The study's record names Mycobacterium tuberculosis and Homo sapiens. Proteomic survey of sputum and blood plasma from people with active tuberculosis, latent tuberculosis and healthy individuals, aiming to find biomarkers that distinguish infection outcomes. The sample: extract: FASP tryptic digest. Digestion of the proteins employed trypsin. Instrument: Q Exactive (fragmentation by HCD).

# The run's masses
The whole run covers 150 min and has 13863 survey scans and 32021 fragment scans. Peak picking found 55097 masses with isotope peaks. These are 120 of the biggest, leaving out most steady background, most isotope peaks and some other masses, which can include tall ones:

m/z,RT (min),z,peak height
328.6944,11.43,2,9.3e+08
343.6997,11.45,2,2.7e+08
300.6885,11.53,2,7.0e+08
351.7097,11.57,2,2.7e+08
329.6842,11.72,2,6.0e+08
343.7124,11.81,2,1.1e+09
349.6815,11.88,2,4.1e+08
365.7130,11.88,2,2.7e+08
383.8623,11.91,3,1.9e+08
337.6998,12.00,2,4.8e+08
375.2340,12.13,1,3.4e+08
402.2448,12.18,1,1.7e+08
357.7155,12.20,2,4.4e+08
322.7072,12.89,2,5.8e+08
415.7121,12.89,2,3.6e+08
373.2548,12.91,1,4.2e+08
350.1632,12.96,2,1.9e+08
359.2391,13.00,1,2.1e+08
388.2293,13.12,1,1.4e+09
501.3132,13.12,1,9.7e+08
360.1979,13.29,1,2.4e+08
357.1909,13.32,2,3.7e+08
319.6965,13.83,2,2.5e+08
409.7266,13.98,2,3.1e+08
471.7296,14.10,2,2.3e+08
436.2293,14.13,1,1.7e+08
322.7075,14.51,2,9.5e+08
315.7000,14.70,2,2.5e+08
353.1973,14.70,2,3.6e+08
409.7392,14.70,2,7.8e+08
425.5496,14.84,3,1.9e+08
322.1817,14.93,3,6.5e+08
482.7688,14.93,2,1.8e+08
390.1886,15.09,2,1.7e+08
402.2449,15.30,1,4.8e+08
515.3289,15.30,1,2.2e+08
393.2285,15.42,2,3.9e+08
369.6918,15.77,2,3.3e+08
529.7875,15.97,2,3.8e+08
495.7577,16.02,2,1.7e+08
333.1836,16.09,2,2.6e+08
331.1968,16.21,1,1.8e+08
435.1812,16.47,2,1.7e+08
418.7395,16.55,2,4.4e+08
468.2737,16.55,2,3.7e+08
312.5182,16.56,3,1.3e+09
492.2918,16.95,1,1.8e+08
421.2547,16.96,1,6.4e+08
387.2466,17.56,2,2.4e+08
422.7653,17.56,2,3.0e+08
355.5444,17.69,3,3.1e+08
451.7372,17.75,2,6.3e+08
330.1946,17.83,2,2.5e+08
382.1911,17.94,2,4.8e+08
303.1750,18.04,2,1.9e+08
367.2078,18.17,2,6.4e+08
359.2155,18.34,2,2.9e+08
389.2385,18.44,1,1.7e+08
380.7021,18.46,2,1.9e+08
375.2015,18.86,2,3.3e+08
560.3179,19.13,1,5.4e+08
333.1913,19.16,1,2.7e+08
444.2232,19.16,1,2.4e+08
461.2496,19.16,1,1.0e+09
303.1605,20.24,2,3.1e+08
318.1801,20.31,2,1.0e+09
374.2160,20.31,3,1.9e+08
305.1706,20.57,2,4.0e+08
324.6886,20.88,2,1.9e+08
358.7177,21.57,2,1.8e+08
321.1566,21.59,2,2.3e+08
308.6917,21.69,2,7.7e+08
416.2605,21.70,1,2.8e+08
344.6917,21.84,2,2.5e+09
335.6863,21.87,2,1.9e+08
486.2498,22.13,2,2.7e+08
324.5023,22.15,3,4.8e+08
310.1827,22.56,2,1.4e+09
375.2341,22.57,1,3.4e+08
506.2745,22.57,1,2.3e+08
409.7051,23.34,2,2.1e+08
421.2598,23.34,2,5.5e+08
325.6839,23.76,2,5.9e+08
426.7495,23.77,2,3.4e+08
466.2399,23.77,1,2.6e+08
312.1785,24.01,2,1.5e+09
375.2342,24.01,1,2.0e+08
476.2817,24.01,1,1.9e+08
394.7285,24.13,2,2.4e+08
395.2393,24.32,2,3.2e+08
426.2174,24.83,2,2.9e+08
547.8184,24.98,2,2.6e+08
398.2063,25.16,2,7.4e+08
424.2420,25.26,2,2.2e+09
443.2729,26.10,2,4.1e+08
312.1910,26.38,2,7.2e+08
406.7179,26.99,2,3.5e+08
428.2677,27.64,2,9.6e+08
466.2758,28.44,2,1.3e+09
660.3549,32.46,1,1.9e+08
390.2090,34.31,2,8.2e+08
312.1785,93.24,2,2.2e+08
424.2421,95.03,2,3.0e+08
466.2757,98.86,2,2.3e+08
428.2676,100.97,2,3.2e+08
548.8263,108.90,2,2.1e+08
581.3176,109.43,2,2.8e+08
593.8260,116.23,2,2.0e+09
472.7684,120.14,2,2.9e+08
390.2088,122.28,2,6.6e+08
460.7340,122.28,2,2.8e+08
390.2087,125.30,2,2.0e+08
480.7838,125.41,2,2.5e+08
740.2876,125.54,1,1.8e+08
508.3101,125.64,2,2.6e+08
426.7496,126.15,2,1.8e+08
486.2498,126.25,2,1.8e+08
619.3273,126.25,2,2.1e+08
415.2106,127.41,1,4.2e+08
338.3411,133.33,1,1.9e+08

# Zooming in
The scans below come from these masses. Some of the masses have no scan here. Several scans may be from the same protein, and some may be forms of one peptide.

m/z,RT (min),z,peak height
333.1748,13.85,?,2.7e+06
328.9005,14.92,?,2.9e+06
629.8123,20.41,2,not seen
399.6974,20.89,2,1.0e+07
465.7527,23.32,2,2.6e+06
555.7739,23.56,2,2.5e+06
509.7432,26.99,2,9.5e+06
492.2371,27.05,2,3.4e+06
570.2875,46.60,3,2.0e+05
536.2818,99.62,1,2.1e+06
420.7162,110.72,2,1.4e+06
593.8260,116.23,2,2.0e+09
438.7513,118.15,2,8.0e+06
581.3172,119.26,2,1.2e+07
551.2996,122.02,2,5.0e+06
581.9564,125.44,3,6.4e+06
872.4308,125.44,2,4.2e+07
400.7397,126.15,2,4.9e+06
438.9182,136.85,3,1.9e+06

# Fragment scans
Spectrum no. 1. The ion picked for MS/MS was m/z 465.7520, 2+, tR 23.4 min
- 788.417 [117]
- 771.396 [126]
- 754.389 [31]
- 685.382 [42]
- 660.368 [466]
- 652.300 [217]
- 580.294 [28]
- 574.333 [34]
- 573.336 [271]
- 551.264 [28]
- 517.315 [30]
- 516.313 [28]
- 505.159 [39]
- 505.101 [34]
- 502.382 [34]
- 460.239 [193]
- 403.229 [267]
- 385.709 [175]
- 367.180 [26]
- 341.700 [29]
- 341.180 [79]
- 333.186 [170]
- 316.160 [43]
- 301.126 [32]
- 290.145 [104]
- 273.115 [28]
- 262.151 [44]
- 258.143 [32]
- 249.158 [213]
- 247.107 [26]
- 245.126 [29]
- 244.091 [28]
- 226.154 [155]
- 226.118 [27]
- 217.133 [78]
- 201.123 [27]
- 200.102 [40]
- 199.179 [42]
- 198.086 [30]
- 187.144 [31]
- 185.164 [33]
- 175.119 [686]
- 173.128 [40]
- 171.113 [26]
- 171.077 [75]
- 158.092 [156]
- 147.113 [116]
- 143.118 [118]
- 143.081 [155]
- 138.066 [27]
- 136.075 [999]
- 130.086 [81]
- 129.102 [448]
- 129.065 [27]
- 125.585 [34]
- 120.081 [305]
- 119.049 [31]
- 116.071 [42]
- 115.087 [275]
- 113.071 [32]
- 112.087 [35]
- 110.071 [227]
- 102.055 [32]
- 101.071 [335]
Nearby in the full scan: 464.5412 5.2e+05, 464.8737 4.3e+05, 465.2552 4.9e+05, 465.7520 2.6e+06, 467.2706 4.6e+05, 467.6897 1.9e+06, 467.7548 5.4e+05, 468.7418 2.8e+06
Plausible peptides: {"AAQSGILDR": "99%"}
From: Sulfide:quinone oxidoreductase, mitochondrial (SQOR, Q9Y6N5)
Ion assignments:
ion	m/z
Imm-Q	101.071
Imm-R-NH3	112.087
a2	115.087
b2	143.081
y1-NH3	158.092
y1	175.119
int SGI	258.143
y2	290.145
y7-H2O(2+)	385.709
y3	403.229
y4	516.313
y5	573.336
y6	660.368
y7-NH3	771.396

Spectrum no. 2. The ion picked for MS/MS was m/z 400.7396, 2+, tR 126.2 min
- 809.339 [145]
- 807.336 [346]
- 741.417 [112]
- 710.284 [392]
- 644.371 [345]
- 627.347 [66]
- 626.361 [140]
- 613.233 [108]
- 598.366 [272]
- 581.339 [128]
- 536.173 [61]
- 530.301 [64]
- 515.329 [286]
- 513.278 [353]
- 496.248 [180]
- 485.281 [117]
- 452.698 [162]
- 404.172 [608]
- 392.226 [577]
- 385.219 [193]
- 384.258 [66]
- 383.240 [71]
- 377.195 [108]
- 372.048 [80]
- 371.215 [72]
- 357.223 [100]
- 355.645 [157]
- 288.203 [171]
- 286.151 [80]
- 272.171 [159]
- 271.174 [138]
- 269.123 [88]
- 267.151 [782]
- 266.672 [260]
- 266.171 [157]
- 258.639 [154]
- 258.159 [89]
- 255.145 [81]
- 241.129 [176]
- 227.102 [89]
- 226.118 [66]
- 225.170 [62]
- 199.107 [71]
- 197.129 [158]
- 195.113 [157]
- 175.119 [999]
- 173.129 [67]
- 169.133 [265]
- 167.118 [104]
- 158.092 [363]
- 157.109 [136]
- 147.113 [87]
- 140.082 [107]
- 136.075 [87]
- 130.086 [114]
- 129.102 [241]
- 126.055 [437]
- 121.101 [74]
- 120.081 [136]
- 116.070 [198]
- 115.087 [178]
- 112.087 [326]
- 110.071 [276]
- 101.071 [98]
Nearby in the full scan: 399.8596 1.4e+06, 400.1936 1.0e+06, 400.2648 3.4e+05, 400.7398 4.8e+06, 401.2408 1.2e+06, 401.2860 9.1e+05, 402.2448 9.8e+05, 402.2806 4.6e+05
Plausible peptides: {"RLDLAGR": "35%"}
From: Actin, cytoplasmic 2 (ACTG1, P63261) (or a close relative), if the peptide is right
Ion assignments:
ion	m/z
Imm-R-NH3	112.087
y1-H2O	157.109
y1-NH3	158.092
y1	175.119
y3-NH3	286.151
a3	357.223
b3	385.219
parent-NH3(2+)	392.226
y5-H2O	513.278
a6	598.366
b6	626.361
y6-NH3	627.347
y6	644.371

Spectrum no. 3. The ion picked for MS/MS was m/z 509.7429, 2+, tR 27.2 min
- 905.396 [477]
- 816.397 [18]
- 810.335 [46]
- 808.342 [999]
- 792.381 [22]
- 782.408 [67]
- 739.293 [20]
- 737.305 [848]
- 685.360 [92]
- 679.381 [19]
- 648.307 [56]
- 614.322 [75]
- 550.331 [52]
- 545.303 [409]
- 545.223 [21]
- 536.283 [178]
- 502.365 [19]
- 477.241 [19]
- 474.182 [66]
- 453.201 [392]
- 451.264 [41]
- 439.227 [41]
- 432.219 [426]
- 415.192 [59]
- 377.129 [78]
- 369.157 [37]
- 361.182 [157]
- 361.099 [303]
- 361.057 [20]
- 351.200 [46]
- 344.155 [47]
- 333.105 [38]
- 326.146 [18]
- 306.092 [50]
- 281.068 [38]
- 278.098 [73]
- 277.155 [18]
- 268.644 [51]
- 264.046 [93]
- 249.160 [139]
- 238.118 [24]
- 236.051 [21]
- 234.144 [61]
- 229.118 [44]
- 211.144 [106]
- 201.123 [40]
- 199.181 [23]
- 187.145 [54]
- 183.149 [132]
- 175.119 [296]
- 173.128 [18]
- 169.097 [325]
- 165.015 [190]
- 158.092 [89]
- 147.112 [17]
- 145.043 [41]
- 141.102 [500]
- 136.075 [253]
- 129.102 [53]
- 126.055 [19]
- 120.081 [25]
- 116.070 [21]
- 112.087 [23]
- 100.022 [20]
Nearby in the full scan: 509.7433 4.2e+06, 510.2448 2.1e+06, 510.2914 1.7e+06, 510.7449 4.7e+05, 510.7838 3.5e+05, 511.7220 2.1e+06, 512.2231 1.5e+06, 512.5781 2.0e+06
Plausible peptides: {"LPAC(cam)C(cam)LER": "90%"}
From: Voltage-dependent T-type calcium channel subunit alpha-1G (CACNA1G, O43497)
Ion assignments:
ion	m/z
Imm-R-NH3	112.087
int PA-CO	141.102
y1-NH3	158.092
int PA	169.097
y1	175.119
a2	183.149
b2	211.144
y5(2+)	369.157
y7(2+)	453.201
y5	737.305
y6	808.342
y7	905.396

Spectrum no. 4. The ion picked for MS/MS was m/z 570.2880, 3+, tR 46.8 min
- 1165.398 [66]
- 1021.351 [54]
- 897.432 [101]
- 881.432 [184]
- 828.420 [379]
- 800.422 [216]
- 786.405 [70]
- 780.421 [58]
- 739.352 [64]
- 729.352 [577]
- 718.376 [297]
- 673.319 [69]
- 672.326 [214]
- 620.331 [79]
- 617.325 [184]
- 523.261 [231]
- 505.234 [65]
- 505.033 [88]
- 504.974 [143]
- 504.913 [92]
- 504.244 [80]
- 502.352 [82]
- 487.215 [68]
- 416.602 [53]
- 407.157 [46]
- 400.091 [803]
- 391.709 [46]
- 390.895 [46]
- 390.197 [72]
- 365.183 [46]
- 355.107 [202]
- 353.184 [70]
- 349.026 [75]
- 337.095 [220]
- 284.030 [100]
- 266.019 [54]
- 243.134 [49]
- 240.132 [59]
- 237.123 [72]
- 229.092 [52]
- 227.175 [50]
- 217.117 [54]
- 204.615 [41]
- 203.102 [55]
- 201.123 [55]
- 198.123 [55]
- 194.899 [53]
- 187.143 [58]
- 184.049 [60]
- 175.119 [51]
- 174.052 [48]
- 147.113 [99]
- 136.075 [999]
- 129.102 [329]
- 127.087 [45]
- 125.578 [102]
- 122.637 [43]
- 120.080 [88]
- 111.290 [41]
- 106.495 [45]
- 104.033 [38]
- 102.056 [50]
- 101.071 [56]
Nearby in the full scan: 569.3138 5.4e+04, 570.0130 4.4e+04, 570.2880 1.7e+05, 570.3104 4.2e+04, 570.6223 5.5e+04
Plausible peptides: {"LRTEGDGVYTLNNEK": "99%"}
From: Haptoglobin (HP, P00738)
Ion assignments:
ion	m/z
Imm-E	102.056
b2-NH3(2+)	127.087
y1-H2O	129.102
Imm-Y	136.075
y1	147.113
int NN	229.092
b7(2+)	365.183
y3	390.197
y4-NH3	487.215
y4	504.244
y5	617.325
b6	672.326
y6	718.376
b7	729.352
a8	800.422
b8	828.420
y7	881.432

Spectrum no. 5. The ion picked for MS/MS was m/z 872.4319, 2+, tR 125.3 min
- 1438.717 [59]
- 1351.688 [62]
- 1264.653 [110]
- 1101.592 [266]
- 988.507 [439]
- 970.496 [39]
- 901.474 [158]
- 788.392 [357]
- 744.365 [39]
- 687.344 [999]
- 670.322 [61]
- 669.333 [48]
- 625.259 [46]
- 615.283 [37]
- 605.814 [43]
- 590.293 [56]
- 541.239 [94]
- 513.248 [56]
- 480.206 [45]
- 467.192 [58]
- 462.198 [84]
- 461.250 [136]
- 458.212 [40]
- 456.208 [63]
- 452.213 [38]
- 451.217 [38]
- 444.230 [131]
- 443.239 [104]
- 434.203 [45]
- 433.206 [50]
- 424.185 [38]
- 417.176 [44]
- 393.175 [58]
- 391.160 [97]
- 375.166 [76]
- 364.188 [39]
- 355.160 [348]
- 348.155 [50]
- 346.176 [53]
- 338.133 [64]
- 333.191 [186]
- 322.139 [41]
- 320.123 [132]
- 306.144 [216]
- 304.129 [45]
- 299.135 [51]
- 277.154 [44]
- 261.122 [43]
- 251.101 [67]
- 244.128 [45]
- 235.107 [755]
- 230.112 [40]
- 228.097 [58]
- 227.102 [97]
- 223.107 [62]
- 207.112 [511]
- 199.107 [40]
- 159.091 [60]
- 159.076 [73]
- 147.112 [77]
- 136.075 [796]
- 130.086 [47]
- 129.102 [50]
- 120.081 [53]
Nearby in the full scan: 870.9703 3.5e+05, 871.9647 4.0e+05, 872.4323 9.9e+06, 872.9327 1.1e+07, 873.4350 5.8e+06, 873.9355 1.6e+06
Plausible peptides: {"YAASSYLSLTPEQWK": "99%"}
From: Immunoglobulin lambda-1 light chain (P0DOX8) (or a close relative)
Ion assignments:
ion	m/z
y1-H2O	129.102
y1-NH3	130.086
Imm-Y	136.075
y1	147.112
int AS	159.076
Imm-W	159.091
int TP	199.107
a2	207.112
int SY-CO	223.107
int PE	227.102
int AAS	230.112
b2	235.107
int SY	251.101
int YL	277.154
b3	306.144
int SSY-H2O	320.123
y2	333.191
int SSY	338.133
int SYL-H2O	346.176
int PEQ	355.160
int SYL	364.188
b4-H2O	375.166
b4	393.175
y3-H2O	443.239
int SSYL	451.217
a5	452.213
int TPEQ	456.208
y3	461.250
b5-H2O	462.198
b5	480.206
int PEQW	541.239
y4	590.293
b6-H2O	625.259
y5-H2O	669.333
y5-NH3	670.322
y5	687.344
y6	788.392
y7	901.474
y8-H2O	970.496
y8	988.507
y9	1101.592
y10	1264.653
y11	1351.688
y12	1438.717

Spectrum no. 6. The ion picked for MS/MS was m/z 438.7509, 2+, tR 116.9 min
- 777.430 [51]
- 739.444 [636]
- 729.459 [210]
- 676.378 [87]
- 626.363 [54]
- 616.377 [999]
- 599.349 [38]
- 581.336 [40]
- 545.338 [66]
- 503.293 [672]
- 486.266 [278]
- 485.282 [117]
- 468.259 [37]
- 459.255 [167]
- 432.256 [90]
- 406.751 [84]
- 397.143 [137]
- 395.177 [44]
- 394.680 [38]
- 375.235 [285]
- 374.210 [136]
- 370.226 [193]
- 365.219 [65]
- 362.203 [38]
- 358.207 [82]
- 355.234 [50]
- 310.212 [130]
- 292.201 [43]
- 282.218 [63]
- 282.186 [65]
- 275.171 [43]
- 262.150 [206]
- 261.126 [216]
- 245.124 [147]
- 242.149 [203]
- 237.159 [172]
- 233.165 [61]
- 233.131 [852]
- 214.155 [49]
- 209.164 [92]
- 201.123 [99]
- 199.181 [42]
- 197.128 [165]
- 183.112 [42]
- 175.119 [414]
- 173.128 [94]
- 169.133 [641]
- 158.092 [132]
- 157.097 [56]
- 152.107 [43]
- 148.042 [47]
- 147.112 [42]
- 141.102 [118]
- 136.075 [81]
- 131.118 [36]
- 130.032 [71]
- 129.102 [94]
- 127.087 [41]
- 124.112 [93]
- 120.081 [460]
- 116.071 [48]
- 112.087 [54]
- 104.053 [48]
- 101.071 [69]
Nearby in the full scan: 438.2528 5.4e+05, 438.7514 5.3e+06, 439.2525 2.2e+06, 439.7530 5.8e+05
Plausible peptides: {"LM(ox)IQSLR": "95%"}
From: ATP-binding cassette sub-family C member 11 (ABCC11, Q96J66) (or a close relative)
Ion assignments:
ion	m/z
Imm-Q	101.071
Imm-M	104.053
Imm-R-NH3	112.087
y1-NH3	158.092
int SL-CO	173.128
y1	175.119
int SL-H2O	183.112
b2-CH4SO	197.128
int SL	201.123
int IQ-CO	214.155
a2	233.131
int IQ	242.149
b2	261.126
b3-CH4SO	310.212
y3-NH3	358.207
b3	374.210
y3	375.235
parent-CH4SO(2+)	406.751
y4-H2O	485.282
y4-NH3	486.266
y4	503.293
y5-NH3	599.349
y5	616.377

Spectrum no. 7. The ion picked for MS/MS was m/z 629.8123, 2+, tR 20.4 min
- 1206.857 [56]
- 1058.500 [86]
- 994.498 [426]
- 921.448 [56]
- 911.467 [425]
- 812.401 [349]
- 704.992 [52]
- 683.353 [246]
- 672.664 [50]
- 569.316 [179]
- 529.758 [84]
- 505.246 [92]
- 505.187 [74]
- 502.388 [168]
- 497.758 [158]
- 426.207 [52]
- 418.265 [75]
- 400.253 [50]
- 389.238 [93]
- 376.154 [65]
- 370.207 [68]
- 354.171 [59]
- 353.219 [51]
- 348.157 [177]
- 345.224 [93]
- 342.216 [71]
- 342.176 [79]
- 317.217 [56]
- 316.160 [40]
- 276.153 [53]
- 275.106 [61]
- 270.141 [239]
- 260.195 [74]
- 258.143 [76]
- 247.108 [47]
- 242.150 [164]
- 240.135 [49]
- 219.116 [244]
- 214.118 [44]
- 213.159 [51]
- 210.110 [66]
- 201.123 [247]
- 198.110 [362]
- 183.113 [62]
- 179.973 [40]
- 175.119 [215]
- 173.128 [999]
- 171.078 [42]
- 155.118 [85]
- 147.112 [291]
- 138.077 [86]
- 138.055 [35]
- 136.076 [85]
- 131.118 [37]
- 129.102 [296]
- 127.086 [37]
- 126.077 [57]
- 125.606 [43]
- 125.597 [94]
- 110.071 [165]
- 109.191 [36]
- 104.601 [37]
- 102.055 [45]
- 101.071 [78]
Plausible peptides: {"TVM(ox)VENSHGLR": "99%"}
From: Complement C4-B (C4B, P0C0L5) (or a close relative)
Ion assignments:
ion	m/z
Imm-E	102.055
Imm-H	110.071
a2	173.128
y1	175.119
b2-H2O	183.113
b2	201.123
int VM(ox)-CO	219.116
int VM(ox)	247.108
y5-H2O(2+)	276.153
y6(2+)	342.176
y3	345.224
b3	348.157
int M(ox)VE	376.154
y9-CH4SO(2+)	497.758
y9(2+)	529.758
y5	569.316
y6	683.353
y7	812.401
y8	911.467
y9-CH4SO	994.498
y9	1058.500

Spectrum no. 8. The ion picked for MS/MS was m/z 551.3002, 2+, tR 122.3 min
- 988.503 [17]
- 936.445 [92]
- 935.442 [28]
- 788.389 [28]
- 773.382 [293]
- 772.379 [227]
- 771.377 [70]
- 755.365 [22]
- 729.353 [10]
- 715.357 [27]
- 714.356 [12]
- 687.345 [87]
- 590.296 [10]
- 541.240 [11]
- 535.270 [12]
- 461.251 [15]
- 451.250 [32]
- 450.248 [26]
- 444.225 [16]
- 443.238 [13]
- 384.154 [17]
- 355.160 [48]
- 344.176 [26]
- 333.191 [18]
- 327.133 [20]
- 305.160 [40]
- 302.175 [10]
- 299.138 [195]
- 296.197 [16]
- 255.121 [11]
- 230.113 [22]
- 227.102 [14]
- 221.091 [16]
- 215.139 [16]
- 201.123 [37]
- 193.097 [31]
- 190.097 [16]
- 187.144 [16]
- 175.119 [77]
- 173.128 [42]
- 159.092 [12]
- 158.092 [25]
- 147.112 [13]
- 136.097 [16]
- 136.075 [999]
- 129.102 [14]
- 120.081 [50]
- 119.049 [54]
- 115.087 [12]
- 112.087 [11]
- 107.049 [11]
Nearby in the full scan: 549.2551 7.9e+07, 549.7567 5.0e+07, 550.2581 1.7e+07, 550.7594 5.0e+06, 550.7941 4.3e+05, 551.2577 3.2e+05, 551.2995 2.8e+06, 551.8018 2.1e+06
Relative to scan 5, this peptide measures about 642.26 Da lighter. The peaks in common include scan 5's y1, y2, y3, y4, y5, y6 and y8.
Plausible peptides: {"LSLTPEQWK": "90%"}
From: Immunoglobulin lambda-1 light chain (P0DOX8) (or a close relative)
Ion assignments:
ion	m/z
y1-H2O	129.102
y1	147.112
Imm-W	159.092
a2	173.128
b2	201.123
b3-H2O	296.197
y2	333.191
y5(2+)	344.176
y3-H2O	443.238
y3-NH3	444.225
y3	461.251
y4	590.296
y5	687.345
y6-NH3	771.377
y6	788.389
y8	988.503

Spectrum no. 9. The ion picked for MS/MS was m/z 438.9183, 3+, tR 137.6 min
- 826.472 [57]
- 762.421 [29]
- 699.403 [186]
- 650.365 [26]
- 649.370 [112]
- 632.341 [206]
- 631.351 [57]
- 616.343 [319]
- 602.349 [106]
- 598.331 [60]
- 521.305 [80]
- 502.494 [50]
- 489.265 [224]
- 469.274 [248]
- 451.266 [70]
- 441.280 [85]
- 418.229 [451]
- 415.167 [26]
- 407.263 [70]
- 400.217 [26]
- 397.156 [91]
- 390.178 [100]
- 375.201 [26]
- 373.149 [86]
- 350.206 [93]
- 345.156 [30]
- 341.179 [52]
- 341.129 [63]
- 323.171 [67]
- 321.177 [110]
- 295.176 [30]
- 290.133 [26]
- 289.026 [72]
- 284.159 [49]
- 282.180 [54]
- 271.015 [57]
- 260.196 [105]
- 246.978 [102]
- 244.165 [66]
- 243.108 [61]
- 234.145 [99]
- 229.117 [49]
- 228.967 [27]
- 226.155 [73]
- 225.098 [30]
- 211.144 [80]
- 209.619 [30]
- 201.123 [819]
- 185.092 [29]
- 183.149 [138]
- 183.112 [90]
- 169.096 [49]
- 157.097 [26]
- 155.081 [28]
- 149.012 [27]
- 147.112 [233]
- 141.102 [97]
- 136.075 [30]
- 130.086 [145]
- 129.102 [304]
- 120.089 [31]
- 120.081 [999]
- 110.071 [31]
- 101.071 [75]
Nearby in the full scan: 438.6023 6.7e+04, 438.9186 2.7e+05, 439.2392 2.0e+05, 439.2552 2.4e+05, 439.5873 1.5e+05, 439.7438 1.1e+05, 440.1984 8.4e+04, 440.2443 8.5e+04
Plausible peptides: {"KGPSVFPLAPSSK": "99%"}
From: Immunoglobulin gamma-1 heavy chain (P0DOX5) (or a close relative)
Ion assignments:
ion	m/z
Imm-F	120.081
y1-H2O	129.102
y1-NH3	130.086
y1	147.112
int GP	155.081
int PS-CO	157.097
b2-NH3	169.096
int PL-CO	183.149
int PS	185.092
y4(2+)	209.619
int PL	211.144
y2	234.145
int PLA	282.180
int PSV	284.159
y3	321.177
int GPSV	341.179
y7(2+)	350.206
y4-H2O	400.217
y4	418.229
a5	441.280
b5-H2O	451.266
b5	469.274
y5	489.265
b6-H2O	598.331
y6	602.349
b6	616.343
y7	699.403

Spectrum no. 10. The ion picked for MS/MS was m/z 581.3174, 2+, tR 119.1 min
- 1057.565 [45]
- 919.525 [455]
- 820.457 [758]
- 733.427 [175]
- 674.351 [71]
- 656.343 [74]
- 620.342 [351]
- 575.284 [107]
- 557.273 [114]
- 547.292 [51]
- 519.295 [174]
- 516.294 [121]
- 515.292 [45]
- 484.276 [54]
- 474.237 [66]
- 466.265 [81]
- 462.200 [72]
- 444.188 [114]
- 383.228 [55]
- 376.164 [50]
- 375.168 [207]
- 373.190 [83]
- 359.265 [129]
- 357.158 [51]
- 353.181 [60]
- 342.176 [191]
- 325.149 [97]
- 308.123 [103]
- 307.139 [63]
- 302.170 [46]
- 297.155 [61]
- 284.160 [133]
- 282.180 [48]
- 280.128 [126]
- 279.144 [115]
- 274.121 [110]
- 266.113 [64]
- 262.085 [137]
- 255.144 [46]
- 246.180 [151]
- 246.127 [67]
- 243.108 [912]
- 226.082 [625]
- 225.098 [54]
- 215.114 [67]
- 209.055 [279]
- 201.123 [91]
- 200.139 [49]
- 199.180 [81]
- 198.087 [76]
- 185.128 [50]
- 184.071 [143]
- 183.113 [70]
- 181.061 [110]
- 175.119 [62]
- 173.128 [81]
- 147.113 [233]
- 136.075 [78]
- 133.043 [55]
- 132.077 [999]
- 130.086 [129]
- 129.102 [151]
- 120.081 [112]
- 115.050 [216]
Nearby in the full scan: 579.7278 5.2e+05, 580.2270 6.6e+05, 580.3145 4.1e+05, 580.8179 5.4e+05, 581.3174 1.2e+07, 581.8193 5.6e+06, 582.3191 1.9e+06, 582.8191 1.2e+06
Plausible peptides: {"NQVSLTC(cam)LVK": "99%"}
From: Immunoglobulin gamma-1 heavy chain (P0DOX5) (or a close relative)
Ion assignments:
ion	m/z
y1-H2O	129.102
y1-NH3	130.086
Imm-C(cam)	133.043
y1	147.113
int SL-CO	173.128
int SL-H2O	183.113
int SL	201.123
a2	215.114
b2-H2O	225.098
b2-NH3	226.082
b2	243.108
int C(cam)L-CO	246.127
y2	246.180
int TC(cam)	262.085
int C(cam)L	274.121
int SLT-H2O	284.160
int SLT	302.170
b3-NH3	325.149
b3	342.176
int LTC(cam)-H2O	357.158
y3	359.265
int C(cam)LV	373.190
int LTC(cam)	375.168
int SLTC(cam)	462.200
int TC(cam)LV	474.237
y9-H2O(2+)	515.292
y4	519.295
y5	620.342
y6	733.427
y7	820.457
y8	919.525

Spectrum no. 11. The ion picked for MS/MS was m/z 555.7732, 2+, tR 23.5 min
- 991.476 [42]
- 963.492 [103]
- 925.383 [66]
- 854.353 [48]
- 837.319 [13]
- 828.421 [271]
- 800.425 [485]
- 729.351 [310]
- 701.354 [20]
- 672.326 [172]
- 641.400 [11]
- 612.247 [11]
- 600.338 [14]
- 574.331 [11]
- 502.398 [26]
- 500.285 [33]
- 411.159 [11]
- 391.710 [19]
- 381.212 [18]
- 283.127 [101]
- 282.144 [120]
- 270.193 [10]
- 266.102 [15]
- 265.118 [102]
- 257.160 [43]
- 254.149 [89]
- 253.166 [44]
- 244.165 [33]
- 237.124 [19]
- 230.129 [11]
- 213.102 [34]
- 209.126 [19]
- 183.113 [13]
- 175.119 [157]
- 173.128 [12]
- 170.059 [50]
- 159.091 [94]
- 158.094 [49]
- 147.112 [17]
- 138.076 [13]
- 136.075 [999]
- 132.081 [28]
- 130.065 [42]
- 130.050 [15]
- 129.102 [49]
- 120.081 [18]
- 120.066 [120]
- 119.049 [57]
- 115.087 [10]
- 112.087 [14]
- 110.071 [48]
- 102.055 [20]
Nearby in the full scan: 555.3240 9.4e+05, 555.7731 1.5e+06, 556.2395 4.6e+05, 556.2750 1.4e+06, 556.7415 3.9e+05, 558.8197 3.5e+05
Against scan 4, this peptide measures about 598.31 Da lighter. The peaks in common include that scan's b6, b7 and b8. Shifted by that mass: that scan's y6 to 120.066 (y1 here), y7 to 283.127 (y2 here).
Plausible peptides: {"LRTEGDGVYT": "99%"}
From: Haptoglobin (HP, P00738) (or a close relative)
Ion assignments:
ion	m/z
y1-H2O	102.055
Imm-R-NH3	112.087
y1	120.066
Imm-Y	136.075
b2-NH3	253.166
y2-H2O	265.118
b2	270.193
y2	283.127
b4	500.285
b6	672.326
a7	701.354
b7	729.351
a8	800.425
b8	828.421
a9	963.492
b9	991.476

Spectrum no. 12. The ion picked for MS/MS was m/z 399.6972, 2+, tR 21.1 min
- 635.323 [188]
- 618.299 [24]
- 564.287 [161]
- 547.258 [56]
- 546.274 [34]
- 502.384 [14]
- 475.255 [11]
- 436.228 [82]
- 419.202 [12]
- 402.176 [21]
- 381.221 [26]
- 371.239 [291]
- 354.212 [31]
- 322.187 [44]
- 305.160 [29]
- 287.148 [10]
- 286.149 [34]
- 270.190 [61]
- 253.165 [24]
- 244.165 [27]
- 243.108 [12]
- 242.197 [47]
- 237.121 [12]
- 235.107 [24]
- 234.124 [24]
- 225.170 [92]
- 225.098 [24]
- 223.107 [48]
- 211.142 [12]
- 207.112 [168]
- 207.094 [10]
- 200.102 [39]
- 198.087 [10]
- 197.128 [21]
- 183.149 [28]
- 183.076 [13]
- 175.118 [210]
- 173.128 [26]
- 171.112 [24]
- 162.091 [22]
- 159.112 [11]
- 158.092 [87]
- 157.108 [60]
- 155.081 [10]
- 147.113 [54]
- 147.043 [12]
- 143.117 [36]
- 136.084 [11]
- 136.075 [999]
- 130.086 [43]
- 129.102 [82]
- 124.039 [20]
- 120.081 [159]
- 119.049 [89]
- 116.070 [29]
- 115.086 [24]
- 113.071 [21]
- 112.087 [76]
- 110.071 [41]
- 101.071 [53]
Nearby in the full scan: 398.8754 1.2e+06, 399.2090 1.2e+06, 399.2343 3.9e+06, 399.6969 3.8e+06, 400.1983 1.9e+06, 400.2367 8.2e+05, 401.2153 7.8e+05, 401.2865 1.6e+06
Plausible peptides: {"SFQGGFR": "95%"}
From: Complement C4-B (C4B, P0C0L5) (or a close relative)
Ion assignments:
ion	m/z
Imm-Q	101.071
Imm-R-NH3	112.087
Imm-F	120.081
y1-H2O	157.108
y1-NH3	158.092
y1	175.118
a2	207.112
b2	235.107
int QGG	243.108
y2-NH3	305.160
y2	322.187
b4-H2O	402.176
y4-NH3	419.202
y4	436.228
y5-NH3	547.258
y5	564.287

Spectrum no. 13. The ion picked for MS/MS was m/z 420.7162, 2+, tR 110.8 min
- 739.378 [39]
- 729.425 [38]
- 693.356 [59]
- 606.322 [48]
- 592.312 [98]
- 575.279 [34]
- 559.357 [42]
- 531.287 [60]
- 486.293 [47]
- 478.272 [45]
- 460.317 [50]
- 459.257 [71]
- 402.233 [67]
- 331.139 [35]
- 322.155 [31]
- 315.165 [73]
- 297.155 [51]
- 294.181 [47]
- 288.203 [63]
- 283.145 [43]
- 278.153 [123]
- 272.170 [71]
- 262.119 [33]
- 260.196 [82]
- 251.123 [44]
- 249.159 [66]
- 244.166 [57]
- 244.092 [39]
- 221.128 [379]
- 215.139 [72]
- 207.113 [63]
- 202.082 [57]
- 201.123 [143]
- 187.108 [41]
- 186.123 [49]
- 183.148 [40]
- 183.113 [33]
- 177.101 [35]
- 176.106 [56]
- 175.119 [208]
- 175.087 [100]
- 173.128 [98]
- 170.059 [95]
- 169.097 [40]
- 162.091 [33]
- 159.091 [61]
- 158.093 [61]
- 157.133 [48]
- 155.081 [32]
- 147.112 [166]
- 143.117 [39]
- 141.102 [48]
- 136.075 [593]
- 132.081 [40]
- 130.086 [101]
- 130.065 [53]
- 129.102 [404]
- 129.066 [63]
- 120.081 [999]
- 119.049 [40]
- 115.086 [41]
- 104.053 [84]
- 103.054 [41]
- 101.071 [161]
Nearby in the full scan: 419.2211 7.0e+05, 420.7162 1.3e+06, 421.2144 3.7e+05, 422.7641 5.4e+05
Plausible peptides: {"TFNSIMK": "90%"}
From: Actin, cytoplasmic 2 (ACTG1, P63261) (or a close relative)
Ion assignments:
ion	m/z
Imm-M	104.053
Imm-F	120.081
y1-H2O	129.102
y1-NH3	130.086
y1	147.112
a2	221.128
y2	278.153
int NSI-H2O	297.155
int NSI	315.165
y4	478.272
y5-NH3	575.279
y5	592.312
y6	739.378

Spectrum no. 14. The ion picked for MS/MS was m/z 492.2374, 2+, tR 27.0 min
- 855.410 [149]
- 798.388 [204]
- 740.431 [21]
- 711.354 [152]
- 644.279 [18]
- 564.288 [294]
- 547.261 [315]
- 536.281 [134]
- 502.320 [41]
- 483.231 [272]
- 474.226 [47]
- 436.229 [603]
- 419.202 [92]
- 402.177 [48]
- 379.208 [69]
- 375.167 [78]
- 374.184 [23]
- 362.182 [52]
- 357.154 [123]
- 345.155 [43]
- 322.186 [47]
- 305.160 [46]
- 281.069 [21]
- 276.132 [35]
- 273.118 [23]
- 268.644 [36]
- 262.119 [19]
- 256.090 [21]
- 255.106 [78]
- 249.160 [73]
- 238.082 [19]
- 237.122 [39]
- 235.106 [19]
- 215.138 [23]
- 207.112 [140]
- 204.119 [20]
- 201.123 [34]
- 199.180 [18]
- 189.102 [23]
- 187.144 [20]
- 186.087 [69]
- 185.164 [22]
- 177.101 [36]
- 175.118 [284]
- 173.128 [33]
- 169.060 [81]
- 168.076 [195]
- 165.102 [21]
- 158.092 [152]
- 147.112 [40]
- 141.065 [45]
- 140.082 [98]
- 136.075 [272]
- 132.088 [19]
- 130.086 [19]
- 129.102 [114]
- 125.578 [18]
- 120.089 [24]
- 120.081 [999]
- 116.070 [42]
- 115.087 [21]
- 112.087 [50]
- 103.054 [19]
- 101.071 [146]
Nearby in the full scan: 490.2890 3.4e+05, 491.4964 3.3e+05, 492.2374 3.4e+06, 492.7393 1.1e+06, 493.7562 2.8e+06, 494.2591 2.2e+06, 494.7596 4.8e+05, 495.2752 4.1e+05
Compared with scan 12, this peptide measures about 185.08 Da heavier. The peaks in common include scan 12's y1, y2, y4 and y5.
Plausible peptides: {"QGSFQGGFR": "99%"}
From: Complement C4-B (C4B, P0C0L5) (or a close relative)
Ion assignments:
ion	m/z
a1	101.071
Imm-R-NH3	112.087
Imm-F	120.081
a2	158.092
b2-H2O	168.076
b2-NH3	169.060
y1	175.118
b2	186.087
int SF-CO	207.112
int SF	235.106
b3-H2O	255.106
b3-NH3	256.090
int GGF	262.119
b3	273.118
int FQ	276.132
y2-NH3	305.160
y2	322.186
y3-NH3	362.182
y3	379.208
b4-H2O	402.177
y4-NH3	419.202
y4	436.229
parent-H2O(2+)	483.231
y5-NH3	547.261
y5	564.288
b7-H2O	644.279
y6	711.354
y7	798.388
y8	855.410

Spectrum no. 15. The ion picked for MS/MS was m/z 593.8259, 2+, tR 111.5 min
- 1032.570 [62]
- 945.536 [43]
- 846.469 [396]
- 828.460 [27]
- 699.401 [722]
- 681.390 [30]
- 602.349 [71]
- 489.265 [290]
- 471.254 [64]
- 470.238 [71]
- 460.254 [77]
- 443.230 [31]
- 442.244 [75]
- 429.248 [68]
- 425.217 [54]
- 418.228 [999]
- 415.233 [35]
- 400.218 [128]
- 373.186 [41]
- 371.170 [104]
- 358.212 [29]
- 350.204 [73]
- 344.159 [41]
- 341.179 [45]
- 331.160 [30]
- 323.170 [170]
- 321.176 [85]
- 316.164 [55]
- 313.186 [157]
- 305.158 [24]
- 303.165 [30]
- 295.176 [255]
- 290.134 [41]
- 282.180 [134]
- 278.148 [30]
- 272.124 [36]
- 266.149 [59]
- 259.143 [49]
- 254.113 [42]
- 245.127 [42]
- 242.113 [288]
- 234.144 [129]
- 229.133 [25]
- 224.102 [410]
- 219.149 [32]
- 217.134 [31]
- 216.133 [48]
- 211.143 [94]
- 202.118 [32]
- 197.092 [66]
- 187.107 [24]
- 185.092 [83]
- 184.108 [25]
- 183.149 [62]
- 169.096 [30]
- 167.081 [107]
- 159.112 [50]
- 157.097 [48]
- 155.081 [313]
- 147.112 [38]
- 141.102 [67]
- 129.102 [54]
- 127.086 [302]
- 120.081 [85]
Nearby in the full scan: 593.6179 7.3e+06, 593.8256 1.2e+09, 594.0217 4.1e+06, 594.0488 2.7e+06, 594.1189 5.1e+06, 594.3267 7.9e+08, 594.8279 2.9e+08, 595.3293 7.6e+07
Against scan 9, this peptide measures about 128.10 Da lighter. The peaks in common include that scan's y1, y2, y3, y4, y5, y6, y7 and y7(2+). Moved by the same mass: that scan's b5 to 341.179 (b4 here).
Plausible peptides: {"GPSVFPLAPSSK": "99%"}
From: Immunoglobulin gamma-1 heavy chain (P0DOX5) (or a close relative)
Ion assignments:
ion	m/z
Imm-F	120.081
a2	127.086
y1-H2O	129.102
int AP-CO	141.102
y1	147.112
b2	155.081
int PS-CO	157.097
int SV-CO	159.112
int PS-H2O	167.081
int AP	169.096
int PL-CO	183.149
int PS	185.092
int SV	187.107
int PL	211.143
y2-H2O	216.133
int FP-CO	217.134
b3-H2O	224.102
y2	234.144
b3	242.113
int FP	245.127
int PSS-H2O	254.113
int PSS	272.124
int PLA	282.180
y3-H2O	303.165
a4	313.186
y3	321.176
b4-H2O	323.170
b4	341.179
y7(2+)	350.204
int FPL	358.212
y4-H2O	400.218
y4	418.228
int FPLA	429.248
b5-H2O	470.238
y5-H2O	471.254
y5	489.265
y6	602.349
y7-H2O	681.390
y7	699.401
y8-H2O	828.460
y8	846.469
y9	945.536
y10	1032.570

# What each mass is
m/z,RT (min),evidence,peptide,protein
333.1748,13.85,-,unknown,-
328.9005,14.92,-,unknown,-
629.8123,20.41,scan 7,TVM(ox)VENSHGLR,C4B (or a close relative)
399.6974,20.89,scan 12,SFQGGFR,C4B (or a close relative)
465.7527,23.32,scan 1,AAQSGILDR,SQOR
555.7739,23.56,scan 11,LRTEGDGVYT,HP (or a close relative)
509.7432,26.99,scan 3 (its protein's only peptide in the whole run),LPAC(cam)C(cam)LER,CACNA1G (rests on one peptide)
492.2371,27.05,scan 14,QGSFQGGFR,C4B (or a close relative)
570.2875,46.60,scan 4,LRTEGDGVYTLNNEK,HP
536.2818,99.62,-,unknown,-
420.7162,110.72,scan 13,TFNSIMK,ACTG1 (or a close relative)
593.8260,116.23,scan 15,GPSVFPLAPSSK,Immunoglobulin gamma-1 heavy chain (P0DOX5) (or a close relative)
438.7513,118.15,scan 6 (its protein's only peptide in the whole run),LM(ox)IQSLR,ABCC11 (or a close relative) (rests on one peptide)
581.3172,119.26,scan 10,NQVSLTC(cam)LVK,Immunoglobulin gamma-1 heavy chain (P0DOX5) (or a close relative)
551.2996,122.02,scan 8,LSLTPEQWK,Immunoglobulin lambda-1 light chain (P0DOX8) (or a close relative)
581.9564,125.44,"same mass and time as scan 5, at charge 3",YAASSYLSLTPEQWK,Immunoglobulin lambda-1 light chain (P0DOX8) (or a close relative)
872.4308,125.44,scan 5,YAASSYLSLTPEQWK,Immunoglobulin lambda-1 light chain (P0DOX8) (or a close relative)
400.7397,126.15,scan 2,RLDLAGR (only a guess),"ACTG1 (or a close relative), if the peptide is right"
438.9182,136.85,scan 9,KGPSVFPLAPSSK,Immunoglobulin gamma-1 heavy chain (P0DOX5) (or a close relative)

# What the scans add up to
- Scans 4 and 11: 2 peptides of Haptoglobin (HP, P00738). These scans cover residues 58-67 and 117-131 of its 406 residues. 1 of the peptides could also come from a close relative.
- Scans 5 and 8: 2 peptides of Immunoglobulin lambda-1 light chain (P0DOX8). These scans cover residues 176-190 of its 216 residues. Each could also come from a close relative.
- Scans 7, 12 and 14: 3 peptides of Complement C4-B (C4B, P0C0L5). These scans cover residues 175-185 and 1292-1300 of its 1744 residues. Each could also come from a close relative.
- Scans 9, 10 and 15: 3 peptides of Immunoglobulin gamma-1 heavy chain (P0DOX5). These scans cover residues 123-135 and 363-372 of its 449 residues. Each could also come from a close relative.